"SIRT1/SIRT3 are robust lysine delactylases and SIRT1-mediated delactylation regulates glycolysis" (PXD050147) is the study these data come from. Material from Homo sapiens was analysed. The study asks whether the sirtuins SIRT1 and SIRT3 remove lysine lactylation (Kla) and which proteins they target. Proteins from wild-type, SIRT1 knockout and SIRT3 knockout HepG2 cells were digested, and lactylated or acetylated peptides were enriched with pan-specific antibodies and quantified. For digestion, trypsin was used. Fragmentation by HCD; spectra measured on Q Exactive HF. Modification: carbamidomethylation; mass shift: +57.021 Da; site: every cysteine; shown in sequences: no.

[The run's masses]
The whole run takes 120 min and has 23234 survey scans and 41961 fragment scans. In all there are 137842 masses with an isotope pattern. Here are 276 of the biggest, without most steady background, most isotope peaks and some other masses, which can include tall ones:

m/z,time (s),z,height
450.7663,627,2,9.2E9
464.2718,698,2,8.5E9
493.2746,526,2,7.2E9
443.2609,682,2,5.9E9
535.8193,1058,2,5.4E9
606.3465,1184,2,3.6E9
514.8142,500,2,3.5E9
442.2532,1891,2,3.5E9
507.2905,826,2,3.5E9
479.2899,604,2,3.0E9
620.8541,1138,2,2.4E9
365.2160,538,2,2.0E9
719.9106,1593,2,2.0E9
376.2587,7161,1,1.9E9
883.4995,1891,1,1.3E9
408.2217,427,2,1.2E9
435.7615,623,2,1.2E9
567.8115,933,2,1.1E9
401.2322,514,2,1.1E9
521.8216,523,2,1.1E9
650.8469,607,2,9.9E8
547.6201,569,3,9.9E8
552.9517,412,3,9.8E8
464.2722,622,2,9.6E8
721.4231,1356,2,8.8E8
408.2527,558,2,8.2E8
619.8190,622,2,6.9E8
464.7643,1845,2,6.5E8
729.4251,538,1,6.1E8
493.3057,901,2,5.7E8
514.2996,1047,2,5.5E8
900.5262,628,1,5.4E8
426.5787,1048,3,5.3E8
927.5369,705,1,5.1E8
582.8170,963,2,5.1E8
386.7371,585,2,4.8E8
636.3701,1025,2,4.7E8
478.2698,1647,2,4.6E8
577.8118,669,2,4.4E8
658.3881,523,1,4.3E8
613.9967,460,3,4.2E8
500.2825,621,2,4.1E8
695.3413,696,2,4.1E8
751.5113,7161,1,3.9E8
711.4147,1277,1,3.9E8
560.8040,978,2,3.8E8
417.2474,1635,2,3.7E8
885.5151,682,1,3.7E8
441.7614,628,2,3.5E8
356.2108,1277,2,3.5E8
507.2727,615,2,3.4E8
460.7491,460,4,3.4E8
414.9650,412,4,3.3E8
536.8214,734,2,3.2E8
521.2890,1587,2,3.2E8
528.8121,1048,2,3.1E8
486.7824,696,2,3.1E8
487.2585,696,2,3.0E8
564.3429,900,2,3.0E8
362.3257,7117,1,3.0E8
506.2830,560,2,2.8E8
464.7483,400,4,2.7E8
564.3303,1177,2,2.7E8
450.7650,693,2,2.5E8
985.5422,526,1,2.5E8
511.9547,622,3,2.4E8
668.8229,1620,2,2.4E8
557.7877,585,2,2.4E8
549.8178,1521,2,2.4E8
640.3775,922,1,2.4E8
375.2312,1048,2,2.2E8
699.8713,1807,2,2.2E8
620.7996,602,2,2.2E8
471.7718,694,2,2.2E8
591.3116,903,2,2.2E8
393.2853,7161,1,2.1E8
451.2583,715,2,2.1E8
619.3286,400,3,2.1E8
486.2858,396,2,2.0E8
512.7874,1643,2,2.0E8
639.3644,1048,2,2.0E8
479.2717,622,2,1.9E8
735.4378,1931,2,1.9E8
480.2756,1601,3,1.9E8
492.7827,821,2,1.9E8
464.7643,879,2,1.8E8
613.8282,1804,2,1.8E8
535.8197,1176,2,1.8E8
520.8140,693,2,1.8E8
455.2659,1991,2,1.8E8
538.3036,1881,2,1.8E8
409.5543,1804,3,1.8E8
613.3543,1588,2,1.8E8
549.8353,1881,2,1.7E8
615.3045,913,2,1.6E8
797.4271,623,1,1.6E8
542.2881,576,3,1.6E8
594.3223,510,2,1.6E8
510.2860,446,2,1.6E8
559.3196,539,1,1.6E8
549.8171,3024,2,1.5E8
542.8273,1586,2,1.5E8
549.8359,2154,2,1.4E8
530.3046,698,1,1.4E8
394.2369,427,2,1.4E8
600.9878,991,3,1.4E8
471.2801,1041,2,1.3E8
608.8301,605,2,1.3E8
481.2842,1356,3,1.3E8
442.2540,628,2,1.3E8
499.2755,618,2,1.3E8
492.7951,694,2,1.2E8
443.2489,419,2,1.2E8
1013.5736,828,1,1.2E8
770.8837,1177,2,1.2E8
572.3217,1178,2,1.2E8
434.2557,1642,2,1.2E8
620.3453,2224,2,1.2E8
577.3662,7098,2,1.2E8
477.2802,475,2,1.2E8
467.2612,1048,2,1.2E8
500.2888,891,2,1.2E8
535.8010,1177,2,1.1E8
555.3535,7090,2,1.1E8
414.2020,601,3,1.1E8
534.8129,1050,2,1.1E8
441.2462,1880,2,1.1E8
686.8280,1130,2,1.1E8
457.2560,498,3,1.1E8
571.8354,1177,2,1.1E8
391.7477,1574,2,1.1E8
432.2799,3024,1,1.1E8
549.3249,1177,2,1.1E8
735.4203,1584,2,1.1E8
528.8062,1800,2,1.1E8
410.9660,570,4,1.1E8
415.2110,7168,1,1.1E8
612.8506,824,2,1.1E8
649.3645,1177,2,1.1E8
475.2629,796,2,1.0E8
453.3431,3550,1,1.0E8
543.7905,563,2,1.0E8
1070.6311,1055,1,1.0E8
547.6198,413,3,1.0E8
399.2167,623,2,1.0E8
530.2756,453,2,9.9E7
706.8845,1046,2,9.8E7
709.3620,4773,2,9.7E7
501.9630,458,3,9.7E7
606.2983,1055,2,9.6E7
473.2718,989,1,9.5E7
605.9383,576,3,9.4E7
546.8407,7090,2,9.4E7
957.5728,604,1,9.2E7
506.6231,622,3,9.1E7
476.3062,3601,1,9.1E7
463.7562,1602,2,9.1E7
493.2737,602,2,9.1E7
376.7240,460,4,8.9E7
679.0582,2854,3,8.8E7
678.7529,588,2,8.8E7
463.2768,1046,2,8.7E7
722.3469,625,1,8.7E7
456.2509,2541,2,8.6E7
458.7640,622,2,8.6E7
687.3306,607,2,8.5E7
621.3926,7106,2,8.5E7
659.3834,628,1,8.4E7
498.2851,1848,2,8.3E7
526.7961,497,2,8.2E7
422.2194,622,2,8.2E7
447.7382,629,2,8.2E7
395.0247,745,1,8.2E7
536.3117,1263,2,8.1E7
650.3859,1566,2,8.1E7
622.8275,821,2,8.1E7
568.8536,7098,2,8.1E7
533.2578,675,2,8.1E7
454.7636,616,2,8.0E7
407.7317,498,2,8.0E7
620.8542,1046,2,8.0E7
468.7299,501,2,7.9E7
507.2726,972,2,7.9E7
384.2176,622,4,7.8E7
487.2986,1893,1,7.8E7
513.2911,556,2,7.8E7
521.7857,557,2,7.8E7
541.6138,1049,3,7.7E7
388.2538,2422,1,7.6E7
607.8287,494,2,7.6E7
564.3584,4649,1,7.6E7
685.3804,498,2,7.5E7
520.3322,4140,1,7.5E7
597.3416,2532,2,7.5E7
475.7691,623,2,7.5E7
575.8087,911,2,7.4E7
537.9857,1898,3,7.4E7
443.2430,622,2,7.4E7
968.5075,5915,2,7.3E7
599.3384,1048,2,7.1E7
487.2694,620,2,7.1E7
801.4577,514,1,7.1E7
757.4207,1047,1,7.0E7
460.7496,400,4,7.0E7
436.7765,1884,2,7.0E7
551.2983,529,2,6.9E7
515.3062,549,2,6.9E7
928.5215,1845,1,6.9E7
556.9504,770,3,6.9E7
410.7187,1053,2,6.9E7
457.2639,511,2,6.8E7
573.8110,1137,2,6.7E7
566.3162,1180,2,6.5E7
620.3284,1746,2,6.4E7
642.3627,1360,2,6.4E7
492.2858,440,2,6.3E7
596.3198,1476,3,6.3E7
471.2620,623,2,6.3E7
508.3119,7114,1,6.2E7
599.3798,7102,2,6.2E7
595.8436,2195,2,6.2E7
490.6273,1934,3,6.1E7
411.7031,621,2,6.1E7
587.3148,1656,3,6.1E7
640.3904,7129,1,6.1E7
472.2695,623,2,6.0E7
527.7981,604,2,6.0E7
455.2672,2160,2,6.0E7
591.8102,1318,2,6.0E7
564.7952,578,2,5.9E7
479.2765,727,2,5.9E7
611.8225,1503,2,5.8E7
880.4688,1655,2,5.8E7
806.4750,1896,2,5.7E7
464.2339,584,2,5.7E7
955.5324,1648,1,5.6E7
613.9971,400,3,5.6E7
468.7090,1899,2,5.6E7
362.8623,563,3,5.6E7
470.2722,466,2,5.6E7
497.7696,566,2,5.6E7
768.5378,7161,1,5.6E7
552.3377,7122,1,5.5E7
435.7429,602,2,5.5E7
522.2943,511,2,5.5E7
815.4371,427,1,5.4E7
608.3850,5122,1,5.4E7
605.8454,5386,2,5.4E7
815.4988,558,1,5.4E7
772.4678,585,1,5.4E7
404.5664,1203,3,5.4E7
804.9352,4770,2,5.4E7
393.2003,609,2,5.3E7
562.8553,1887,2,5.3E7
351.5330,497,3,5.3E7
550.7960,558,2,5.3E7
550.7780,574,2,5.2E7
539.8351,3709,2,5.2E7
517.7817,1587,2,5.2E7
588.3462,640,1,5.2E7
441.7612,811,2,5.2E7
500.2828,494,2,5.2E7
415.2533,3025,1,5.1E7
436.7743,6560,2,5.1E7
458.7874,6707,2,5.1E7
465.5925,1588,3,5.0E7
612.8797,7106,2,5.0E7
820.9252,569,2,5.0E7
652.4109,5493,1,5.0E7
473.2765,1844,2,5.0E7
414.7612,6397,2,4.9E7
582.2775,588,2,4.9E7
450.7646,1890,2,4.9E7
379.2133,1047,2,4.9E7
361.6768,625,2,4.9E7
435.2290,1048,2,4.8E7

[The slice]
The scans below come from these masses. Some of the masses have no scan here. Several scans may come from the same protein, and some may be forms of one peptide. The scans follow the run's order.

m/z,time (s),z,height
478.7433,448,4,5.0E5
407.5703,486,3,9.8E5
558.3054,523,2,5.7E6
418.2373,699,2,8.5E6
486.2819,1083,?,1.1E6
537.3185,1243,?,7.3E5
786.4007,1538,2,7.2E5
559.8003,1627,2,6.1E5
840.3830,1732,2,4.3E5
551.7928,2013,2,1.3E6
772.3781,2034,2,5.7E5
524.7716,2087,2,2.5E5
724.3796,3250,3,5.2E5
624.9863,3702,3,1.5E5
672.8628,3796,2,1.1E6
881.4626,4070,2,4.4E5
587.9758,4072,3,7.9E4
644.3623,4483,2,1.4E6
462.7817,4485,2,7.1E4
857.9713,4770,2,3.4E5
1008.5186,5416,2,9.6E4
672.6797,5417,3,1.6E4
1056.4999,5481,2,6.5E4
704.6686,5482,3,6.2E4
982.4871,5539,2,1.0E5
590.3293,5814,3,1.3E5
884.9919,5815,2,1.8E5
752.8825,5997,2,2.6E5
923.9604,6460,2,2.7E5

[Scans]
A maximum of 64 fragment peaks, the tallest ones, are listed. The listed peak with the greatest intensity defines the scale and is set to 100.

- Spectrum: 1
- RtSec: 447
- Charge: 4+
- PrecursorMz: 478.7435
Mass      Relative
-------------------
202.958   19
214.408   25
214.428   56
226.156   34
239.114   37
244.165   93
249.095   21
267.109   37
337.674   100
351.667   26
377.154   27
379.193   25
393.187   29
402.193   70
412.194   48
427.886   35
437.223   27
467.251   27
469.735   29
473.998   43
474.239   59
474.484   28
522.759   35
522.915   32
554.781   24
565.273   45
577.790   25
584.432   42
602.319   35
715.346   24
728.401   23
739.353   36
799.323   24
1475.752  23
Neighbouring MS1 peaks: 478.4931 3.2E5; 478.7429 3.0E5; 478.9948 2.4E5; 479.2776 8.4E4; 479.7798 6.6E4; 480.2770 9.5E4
Marked peaks: 226.16 y2-H2O | 239.11 a2 | 244.17 y2 | 249.10 b2-H2O | 267.11 b2 | 351.67 b5++ | 377.15 b3-H2O | 393.19 b6-H2O++ | 402.19 b6++ | 437.22 b10+++ | 474.00 prec-H2O++++ | 474.24 prec-NH3++++ | 522.76 b8++ | 522.92 b12+++ | 554.78 y9++ | 565.27 b4 | 577.79 b9-H2O++ | 602.32 y5
Shortlist:
1. HEQK(ac)HTLQQHQETPK via the M+1 peak | confident
Source protein: FMR1-interacting protein NUFIP2 (NUFIP2, Q7Z417)

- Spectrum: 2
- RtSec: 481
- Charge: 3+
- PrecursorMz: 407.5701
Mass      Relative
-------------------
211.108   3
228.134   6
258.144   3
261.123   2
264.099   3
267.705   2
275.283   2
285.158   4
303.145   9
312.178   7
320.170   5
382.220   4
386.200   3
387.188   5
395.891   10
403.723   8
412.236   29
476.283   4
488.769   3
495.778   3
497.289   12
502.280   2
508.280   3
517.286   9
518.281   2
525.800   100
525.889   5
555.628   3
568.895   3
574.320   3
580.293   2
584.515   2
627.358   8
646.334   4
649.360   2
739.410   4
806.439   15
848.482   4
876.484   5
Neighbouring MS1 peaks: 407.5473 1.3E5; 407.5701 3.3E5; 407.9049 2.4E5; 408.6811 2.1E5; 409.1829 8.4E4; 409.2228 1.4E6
Marked peaks: 228.13 b3 | 285.16 b4 | 403.72 y6-NH3++ | 412.24 y6++ | 497.29 y8++ | 517.29 y9-NH3++ | 525.80 y9++ | 806.44 y6-NH3
Shortlist:
1. GLGGLKSEFLK(lac) | possible
2. GLGGLK(lac)SEFLK | unlikely
The site of the modification is ambiguous.
Source protein: Rho GTPase-activating protein 23 (ARHGAP23, Q9P227), if the peptide is right

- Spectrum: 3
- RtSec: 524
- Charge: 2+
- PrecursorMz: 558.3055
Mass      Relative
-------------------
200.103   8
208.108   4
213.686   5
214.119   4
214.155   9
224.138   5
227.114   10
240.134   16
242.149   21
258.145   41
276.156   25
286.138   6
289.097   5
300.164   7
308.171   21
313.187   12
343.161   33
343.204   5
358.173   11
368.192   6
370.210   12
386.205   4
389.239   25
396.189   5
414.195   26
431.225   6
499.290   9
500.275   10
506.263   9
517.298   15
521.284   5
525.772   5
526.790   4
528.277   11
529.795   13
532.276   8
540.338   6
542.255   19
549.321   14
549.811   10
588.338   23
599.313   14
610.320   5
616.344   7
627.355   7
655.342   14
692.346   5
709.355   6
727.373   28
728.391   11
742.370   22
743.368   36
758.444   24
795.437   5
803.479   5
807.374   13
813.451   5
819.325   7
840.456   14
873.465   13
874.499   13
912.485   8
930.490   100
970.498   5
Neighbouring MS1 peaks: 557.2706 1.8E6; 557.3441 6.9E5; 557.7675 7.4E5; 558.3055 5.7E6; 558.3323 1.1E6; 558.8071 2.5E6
Marked peaks: 200.10 int. AQ | 214.16 int. K(ac)A-CO | 242.15 int. K(ac)A | 258.15 y2-H2O | 276.16 y2 | 286.14 int. DK(ac) | 300.16 b6++ | 313.19 int. AQI | 343.16 int. GDK(ac) | 358.17 b4 | 370.21 int. K(ac)AQ | 389.24 y3 | 414.20 int. GDK(ac)A | 499.29 y4-H2O | 500.28 y4-NH3 | 517.30 y4 | 521.28 y9-NH3++ | 528.28 b5 | 529.80 y9++ | 588.34 y5 | 599.31 b6 | 709.36 b7-H2O | 727.37 b7 | 758.44 y6 | 840.46 b8 | 873.47 y7 | 912.49 y8-H2O | 930.49 y8
Shortlist:
1. GKGDK(ac)AQIEK | confident
Source protein: 60 kDa heat shock protein, mitochondrial (HSPD1, P10809)

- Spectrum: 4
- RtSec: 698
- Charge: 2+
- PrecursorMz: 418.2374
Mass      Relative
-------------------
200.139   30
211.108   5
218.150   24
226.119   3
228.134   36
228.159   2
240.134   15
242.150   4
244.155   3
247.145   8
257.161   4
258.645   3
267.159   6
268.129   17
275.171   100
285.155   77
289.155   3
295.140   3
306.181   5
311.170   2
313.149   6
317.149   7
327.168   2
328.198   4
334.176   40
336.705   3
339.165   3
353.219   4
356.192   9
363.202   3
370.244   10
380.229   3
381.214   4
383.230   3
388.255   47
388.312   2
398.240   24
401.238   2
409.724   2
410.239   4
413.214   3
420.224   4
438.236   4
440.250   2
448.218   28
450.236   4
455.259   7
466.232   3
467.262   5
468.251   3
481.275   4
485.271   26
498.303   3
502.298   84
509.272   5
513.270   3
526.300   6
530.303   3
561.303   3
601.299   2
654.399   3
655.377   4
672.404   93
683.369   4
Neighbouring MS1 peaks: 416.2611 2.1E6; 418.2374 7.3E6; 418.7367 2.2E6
Marked peaks: 200.14 y2-H2O | 218.15 y2 | 228.13 int. NI | 242.15 int. IGA | 257.16 y3-H2O | 275.17 y3 | 285.16 int. K(ac)N | 306.18 a2 | 317.15 b2-NH3 | 334.18 b2 | 336.71 y6++ | 356.19 int. NIGA | 370.24 y4-H2O | 388.26 y4 | 398.24 int. K(ac)NI | 409.72 prec-NH3++ | 420.22 a3 | 448.22 b3 | 455.26 int. K(ac)NIG | 485.27 y5-NH3 | 502.30 y5 | 561.30 b4 | 601.30 b5-NH3 | 655.38 y6-NH3 | 672.40 y6
Shortlist:
1. YK(ac)NIGAK | confident
Source protein: 60 kDa heat shock protein, mitochondrial (HSPD1, P10809)

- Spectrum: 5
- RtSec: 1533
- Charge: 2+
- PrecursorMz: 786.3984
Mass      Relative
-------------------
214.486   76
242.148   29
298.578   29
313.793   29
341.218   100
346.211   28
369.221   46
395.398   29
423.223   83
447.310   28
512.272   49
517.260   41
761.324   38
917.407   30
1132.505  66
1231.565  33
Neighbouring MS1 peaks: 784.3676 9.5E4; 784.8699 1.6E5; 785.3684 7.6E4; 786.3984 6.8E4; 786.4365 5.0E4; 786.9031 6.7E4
Marked peaks: 242.15 int. AK(ac) | 341.22 b3 | 517.26 y5 | 761.32 y7 | 917.41 y9 | 1132.51 y11 | 1231.57 y12
Shortlist:
1. VAK(ac)VSQGVEDGPDTK | probable
Source protein: SUMO-activating enzyme subunit 1 (SAE1, Q9UBE0)

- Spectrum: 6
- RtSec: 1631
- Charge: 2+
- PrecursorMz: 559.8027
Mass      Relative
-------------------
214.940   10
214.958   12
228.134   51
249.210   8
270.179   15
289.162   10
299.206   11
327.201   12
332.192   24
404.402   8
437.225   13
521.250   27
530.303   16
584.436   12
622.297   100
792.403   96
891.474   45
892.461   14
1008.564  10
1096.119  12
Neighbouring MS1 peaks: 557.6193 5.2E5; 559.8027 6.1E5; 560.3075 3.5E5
Marked peaks: 228.13 b3 | 270.18 int. VK(ac) | 289.16 y3 | 299.21 a4 | 327.20 b4 | 521.25 y5 | 622.30 y6 | 792.40 y7 | 891.47 y8
Shortlist:
1. AGVVK(ac)TMTGGR | confident
Source protein: Protein c-Fos (FOS, P01100)

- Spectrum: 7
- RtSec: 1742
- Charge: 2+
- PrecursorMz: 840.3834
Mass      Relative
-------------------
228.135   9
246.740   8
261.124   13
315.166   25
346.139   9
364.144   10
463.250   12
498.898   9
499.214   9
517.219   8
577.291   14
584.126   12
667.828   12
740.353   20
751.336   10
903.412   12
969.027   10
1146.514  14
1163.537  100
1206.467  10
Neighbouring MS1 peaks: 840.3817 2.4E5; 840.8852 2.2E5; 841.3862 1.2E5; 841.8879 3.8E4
Marked peaks: 228.14 int. GK(ac) | 315.17 int. SGK(ac) | 463.25 y4 | 499.21 b5-H2O | 517.22 b5 | 577.29 y5 | 740.35 y6 | 903.41 y7 | 1146.51 y9-NH3 | 1163.54 y9
Shortlist:
1. SDSGK(ac)PYYYNSQTK | probable
Source protein: Pre-mRNA-processing factor 40 homolog A (PRPF40A, O75400)

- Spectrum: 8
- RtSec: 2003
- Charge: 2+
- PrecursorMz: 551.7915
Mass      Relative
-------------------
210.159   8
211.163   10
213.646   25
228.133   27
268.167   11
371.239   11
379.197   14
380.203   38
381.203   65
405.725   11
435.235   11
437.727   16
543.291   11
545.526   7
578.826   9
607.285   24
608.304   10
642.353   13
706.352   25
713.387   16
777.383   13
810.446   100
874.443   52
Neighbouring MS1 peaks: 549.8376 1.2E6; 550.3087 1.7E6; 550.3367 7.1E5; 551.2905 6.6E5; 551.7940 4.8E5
Marked peaks: 228.13 b2 | 371.24 y3-CH4SO | 379.20 b4-NH3 | 405.73 y8-CH4SO++ | 435.24 y3 | 437.73 y8++ | 607.29 y5 | 642.35 y6-CH4SO | 706.35 y6 | 713.39 y7-CH4SO | 777.38 y7 | 810.45 y8-CH4SO | 874.44 y8
Shortlist:
1. GK(ac)PAVGDM(ox)LR via the M+1 peak | confident
Source protein: FMR1-interacting protein NUFIP2 (NUFIP2, Q7Z417)

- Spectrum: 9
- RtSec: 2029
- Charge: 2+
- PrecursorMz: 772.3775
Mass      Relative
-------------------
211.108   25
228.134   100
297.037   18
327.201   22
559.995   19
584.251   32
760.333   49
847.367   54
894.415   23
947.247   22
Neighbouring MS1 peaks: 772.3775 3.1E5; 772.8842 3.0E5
Marked peaks: 211.11 b2-NH3 | 228.13 b2 | 327.20 b3 | 760.33 y6 | 847.37 y7
Shortlist:
1. GK(ac)VEQLSPEEEEK | probable
2. (ac)-GKVEQLSPEEEEK | unlikely
The site of the modification is ambiguous.
Source protein: Protein c-Fos (FOS, P01100)

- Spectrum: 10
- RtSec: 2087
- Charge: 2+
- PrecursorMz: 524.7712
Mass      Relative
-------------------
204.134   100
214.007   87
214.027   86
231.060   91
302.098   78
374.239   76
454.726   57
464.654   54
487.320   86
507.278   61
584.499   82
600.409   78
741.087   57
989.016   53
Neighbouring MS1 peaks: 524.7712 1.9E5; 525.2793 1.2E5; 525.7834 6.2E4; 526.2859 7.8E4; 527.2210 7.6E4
Marked peaks: 204.13 y2 | 231.06 b2 | 302.10 b3 | 374.24 y3 | 487.32 y4 | 600.41 y5
Shortlist:
1. DDAM(ox)LLK(ac)GK | confident
Source protein: 60 kDa heat shock protein, mitochondrial (HSPD1, P10809)

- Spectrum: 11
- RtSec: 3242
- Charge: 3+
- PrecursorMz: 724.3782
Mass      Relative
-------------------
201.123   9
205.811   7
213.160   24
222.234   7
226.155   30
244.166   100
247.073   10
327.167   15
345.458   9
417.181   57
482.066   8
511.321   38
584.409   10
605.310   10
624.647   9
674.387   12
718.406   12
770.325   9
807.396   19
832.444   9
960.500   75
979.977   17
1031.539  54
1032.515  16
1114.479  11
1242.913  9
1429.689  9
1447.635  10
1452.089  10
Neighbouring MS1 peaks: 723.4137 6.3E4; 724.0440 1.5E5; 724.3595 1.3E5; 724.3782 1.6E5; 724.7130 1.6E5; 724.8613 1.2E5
Marked peaks: no assignments
Shortlist: no confident match

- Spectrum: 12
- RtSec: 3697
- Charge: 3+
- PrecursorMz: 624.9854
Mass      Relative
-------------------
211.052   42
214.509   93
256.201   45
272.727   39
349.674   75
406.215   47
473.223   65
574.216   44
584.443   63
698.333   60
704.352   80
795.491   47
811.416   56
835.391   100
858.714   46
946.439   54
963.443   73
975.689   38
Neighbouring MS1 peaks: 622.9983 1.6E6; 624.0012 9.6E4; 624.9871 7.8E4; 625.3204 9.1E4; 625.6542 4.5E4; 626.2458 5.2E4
Marked peaks: 349.67 b6++ | 406.22 b7++ | 473.22 y8-H2O++ | 698.33 b6 | 704.35 y6 | 811.42 b7 | 835.39 y7 | 963.44 y8
Shortlist:
1. GCRPGK(ac)IVQMTEAEVR | likely
2. (ac)-GCRPGKIVQMTEAEVR | unlikely
The site of the modification is ambiguous.
Source protein: Serine/threonine-protein phosphatase PP1-beta catalytic subunit (PPP1CB, P62140)

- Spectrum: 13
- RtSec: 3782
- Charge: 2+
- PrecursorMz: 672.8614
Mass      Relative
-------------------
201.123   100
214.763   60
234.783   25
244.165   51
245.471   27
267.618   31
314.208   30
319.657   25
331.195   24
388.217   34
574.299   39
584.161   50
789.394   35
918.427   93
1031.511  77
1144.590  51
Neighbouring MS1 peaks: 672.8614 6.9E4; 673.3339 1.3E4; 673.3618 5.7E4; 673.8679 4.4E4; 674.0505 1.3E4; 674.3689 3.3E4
Marked peaks: 201.12 b2 | 244.17 y2 | 314.21 b3 | 331.20 y3 | 388.22 y4 | 574.30 y5 | 789.39 y7 | 918.43 y8 | 1031.51 y9 | 1144.59 y10
Shortlist:
1. TVIIEQSWGSPK | confident
Source protein: 60 kDa heat shock protein, mitochondrial (HSPD1, P10809)

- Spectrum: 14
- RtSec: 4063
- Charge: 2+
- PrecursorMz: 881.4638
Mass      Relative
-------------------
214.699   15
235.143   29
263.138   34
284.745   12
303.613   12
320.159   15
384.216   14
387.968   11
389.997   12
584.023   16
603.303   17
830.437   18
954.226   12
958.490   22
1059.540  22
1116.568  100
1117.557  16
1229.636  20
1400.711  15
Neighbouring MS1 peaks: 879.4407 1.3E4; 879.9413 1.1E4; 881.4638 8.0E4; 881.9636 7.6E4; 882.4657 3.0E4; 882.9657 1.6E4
Marked peaks: 235.14 a2 | 263.14 b2 | 320.16 int. YVG | 603.30 y5 | 830.44 y7 | 958.49 y9 | 1059.54 y10 | 1116.57 y11 | 1229.64 y12 | 1400.71 y14
Shortlist:
1. VYVGNLGTGAGK(ac)GELER | confident
Source protein: Serine/arginine-rich splicing factor 7 (SRSF7, Q16629)

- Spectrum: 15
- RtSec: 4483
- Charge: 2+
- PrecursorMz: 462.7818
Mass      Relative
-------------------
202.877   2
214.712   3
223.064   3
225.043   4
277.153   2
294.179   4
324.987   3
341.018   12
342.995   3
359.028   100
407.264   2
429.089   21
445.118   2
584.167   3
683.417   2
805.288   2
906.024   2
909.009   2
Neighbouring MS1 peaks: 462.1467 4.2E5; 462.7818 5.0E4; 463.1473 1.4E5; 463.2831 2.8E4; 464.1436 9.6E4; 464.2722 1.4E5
Marked peaks: no assignments
Shortlist: none found

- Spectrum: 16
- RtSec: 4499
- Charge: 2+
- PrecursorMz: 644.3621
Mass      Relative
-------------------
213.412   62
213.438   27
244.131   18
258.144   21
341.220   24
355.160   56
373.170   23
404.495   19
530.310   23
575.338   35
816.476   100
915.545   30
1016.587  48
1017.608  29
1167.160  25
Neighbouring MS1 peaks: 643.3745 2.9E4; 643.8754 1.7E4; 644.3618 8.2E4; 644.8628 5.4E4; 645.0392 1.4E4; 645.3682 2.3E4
Marked peaks: 244.13 a3 | 258.14 int. K(ac)S | 355.16 b4-H2O | 373.17 b4 | 575.34 y5 | 816.48 y7 | 915.55 y8 | 1016.59 y9
Shortlist:
1. DGVTVAK(ac)SIDLK | probable
Source protein: 60 kDa heat shock protein, mitochondrial (HSPD1, P10809)

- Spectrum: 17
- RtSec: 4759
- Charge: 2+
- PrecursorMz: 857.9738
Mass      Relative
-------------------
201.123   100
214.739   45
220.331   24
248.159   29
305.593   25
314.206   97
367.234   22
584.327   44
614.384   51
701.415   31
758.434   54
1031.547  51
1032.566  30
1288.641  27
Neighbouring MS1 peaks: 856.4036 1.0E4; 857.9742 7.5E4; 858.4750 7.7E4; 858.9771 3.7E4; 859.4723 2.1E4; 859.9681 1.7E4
Against scan 13, the neutral mass is about 370.22 Da heavier. The peaks in common include that scan's b2 and b3. Moved by the same mass: that scan's y2 to 614.38 (y5 here), y3 to 701.42 (y6 here), y4 to 758.43 (y7 here), y8 to 1288.64 (y11 here).
Marked peaks: 201.12 b2 | 248.16 y2 | 314.21 b3 | 367.23 int. PK(ac)V | 614.38 y5 | 701.42 y6 | 758.43 y7 | 1031.55 y9 | 1288.64 y11
Shortlist:
1. TVIIEQSWGSPK(ac)VTK | confident
Source protein: 60 kDa heat shock protein, mitochondrial (HSPD1, P10809)

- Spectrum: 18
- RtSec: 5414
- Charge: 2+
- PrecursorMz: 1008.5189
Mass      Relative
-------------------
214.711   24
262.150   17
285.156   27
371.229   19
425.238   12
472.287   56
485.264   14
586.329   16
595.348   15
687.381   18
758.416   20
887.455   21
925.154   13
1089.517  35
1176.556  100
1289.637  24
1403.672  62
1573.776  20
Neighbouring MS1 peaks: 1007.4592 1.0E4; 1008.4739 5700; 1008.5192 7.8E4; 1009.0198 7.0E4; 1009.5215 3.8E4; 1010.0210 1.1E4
Marked peaks: 262.15 y2 | 285.16 int. K(ac)N | 371.23 int. SLK(ac) | 425.24 b4-H2O | 472.29 y4 | 586.33 y5 | 595.35 b5-H2O | 687.38 y6 | 758.42 y7 | 887.46 y8 | 1089.52 y10 | 1176.56 y11 | 1289.64 y12 | 1403.67 y13 | 1573.78 y14
Shortlist:
1. EISLK(ac)NLSSDEATNPISR | confident
Source protein: FMR1-interacting protein NUFIP2 (NUFIP2, Q7Z417)

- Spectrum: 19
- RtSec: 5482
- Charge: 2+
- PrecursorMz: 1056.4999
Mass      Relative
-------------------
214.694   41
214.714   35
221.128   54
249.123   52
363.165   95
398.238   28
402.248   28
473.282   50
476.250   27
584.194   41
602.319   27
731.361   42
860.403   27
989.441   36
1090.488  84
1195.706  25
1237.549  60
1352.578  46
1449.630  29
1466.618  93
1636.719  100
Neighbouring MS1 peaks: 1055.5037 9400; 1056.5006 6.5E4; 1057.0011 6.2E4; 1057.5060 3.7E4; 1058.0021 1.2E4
Marked peaks: 221.13 a2 | 249.12 b2 | 363.17 b3 | 398.24 int. NIK(ac) | 402.25 y3 | 473.28 y4 | 476.25 b4 | 602.32 y5 | 731.36 y6 | 860.40 y7 | 989.44 y8 | 1090.49 y9 | 1237.55 y10 | 1352.58 y11 | 1449.63 y12-NH3 | 1466.62 y12 | 1636.72 y13
Shortlist:
1. TFNIK(ac)NDFTEEEEAQVR | confident
Source protein: S-phase kinase-associated protein 1 (SKP1, P63208)

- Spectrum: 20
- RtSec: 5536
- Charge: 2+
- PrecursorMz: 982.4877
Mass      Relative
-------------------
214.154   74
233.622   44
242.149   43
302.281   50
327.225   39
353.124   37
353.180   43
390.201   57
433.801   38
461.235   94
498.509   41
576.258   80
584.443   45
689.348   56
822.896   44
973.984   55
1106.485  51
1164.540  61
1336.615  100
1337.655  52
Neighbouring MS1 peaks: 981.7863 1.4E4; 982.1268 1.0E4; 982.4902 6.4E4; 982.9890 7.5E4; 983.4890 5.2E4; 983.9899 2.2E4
Marked peaks: 214.15 a2 | 242.15 b2 | 353.18 b3-H2O | 390.20 y4 | 461.24 y5 | 576.26 y6 | 689.35 y7 | 973.98 prec-NH3++ | 1164.54 y11 | 1336.62 y13
Shortlist:
1. QIESK(ac)TAFQEALDAAGDK | probable
Source protein: Thioredoxin (TXN, P10599)

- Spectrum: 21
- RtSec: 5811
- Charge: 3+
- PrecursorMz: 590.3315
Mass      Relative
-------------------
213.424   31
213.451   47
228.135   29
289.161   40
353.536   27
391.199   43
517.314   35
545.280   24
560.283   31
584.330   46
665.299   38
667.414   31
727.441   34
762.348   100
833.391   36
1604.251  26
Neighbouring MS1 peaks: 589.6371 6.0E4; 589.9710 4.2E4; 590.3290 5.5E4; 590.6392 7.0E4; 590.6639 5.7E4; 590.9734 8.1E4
Marked peaks: 228.14 int. QV | 289.16 y2 | 584.33 prec-H2O+++ | 665.30 y6 | 667.41 b7 | 762.35 y7 | 833.39 y8
Shortlist:
1. VGLQVVAVK(ac)APGFGDNR | probable
Source protein: 60 kDa heat shock protein, mitochondrial (HSPD1, P10809)

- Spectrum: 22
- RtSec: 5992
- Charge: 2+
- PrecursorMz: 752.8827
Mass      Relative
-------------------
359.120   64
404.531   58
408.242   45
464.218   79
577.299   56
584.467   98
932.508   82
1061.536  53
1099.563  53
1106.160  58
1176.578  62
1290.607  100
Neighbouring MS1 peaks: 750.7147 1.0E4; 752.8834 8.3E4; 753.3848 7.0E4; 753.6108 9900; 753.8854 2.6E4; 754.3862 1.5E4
Marked peaks: 359.12 int. NDE | 464.22 y4 | 577.30 y5 | 932.51 y8 | 1061.54 y9 | 1176.58 y10 | 1290.61 y11
Shortlist:
1. TLNDELEIIEGMK | confident
Source protein: 60 kDa heat shock protein, mitochondrial (HSPD1, P10809)

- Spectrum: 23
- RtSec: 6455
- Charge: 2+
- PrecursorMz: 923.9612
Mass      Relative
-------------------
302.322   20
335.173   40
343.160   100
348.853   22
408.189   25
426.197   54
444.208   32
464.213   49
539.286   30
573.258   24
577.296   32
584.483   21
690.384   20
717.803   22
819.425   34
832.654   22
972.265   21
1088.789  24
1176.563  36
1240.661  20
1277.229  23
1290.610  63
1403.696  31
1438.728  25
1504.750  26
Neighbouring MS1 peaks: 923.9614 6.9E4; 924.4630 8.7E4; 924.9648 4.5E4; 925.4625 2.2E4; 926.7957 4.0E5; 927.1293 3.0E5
Compared with scan 22, the neutral mass is about 342.16 Da heavier. Shared peaks include that scan's y4, y5, y10 and y11. Moved by the same mass: scan 22's y9 to 1403.70 (y12 here).
Marked peaks: 335.17 y3 | 343.16 b3 | 426.20 b4-H2O | 444.21 b4 | 464.21 y4 | 539.29 b5-H2O | 577.30 y5 | 690.38 y6 | 819.43 y7 | 1176.56 y10 | 1290.61 y11 | 1403.70 y12 | 1504.75 y13
Shortlist:
1. DGK(ac)TLNDELEIIEGMK | confident
Source protein: 60 kDa heat shock protein, mitochondrial (HSPD1, P10809)

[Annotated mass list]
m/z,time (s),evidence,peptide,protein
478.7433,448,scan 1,HEQK(ac)HTLQQHQETPK via the M+1 peak,NUFIP2
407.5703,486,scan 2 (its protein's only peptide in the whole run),GLGGLKSEFLK(lac) (uncertain),"ARHGAP23, if the peptide is right (rests on one peptide)"
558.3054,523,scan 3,GKGDK(ac)AQIEK,HSPD1
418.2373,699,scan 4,YK(ac)NIGAK,HSPD1
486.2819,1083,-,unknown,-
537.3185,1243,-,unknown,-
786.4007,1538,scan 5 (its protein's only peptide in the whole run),VAK(ac)VSQGVEDGPDTK,SAE1 (rests on one peptide)
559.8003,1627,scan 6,AGVVK(ac)TMTGGR,FOS
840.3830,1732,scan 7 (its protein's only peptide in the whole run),SDSGK(ac)PYYYNSQTK,PRPF40A (rests on one peptide)
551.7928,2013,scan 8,GK(ac)PAVGDM(ox)LR via the M+1 peak,NUFIP2
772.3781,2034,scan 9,GK(ac)VEQLSPEEEEK (site uncertain),FOS
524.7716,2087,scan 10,DDAM(ox)LLK(ac)GK,HSPD1
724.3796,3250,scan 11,unknown,-
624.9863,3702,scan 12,GCRPGK(ac)IVQMTEAEVR (site uncertain),PPP1CB
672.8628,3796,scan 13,TVIIEQSWGSPK,HSPD1
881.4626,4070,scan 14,VYVGNLGTGAGK(ac)GELER,SRSF7
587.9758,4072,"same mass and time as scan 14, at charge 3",VYVGNLGTGAGK(ac)GELER,SRSF7
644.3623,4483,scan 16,DGVTVAK(ac)SIDLK,HSPD1
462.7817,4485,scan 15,unknown,-
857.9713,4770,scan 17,TVIIEQSWGSPK(ac)VTK,HSPD1
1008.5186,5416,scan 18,EISLK(ac)NLSSDEATNPISR,NUFIP2
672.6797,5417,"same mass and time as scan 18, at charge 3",EISLK(ac)NLSSDEATNPISR,NUFIP2
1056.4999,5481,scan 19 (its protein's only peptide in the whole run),TFNIK(ac)NDFTEEEEAQVR,SKP1 (rests on one peptide)
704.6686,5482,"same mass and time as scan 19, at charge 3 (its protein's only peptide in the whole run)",TFNIK(ac)NDFTEEEEAQVR,SKP1 (rests on one peptide)
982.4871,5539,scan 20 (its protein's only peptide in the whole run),QIESK(ac)TAFQEALDAAGDK,TXN (rests on one peptide)
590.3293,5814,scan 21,VGLQVVAVK(ac)APGFGDNR,HSPD1
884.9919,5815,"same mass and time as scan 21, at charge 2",VGLQVVAVK(ac)APGFGDNR,HSPD1
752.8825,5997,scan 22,TLNDELEIIEGMK,HSPD1
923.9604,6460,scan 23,DGK(ac)TLNDELEIIEGMK,HSPD1

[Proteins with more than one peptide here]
- Scans 1, 8 and 18: 3 peptides of FMR1-interacting protein NUFIP2 (NUFIP2, Q7Z417). These scans cover residues 75-89, 105-122 and 292-301 of its 695 residues.
- Scans 3, 4, 10, 13, 16, 17, 21, 22 and 23: 9 peptides of 60 kDa heat shock protein, mitochondrial (HSPD1, P10809). These scans cover residues 61-87, 90-96, 203-218, 293-309 and 353-369 of its 573 residues.
- Scans 6 and 9: 2 peptides of Protein c-Fos (FOS, P01100). These scans cover residues 109-119 and 127-139 of its 380 residues.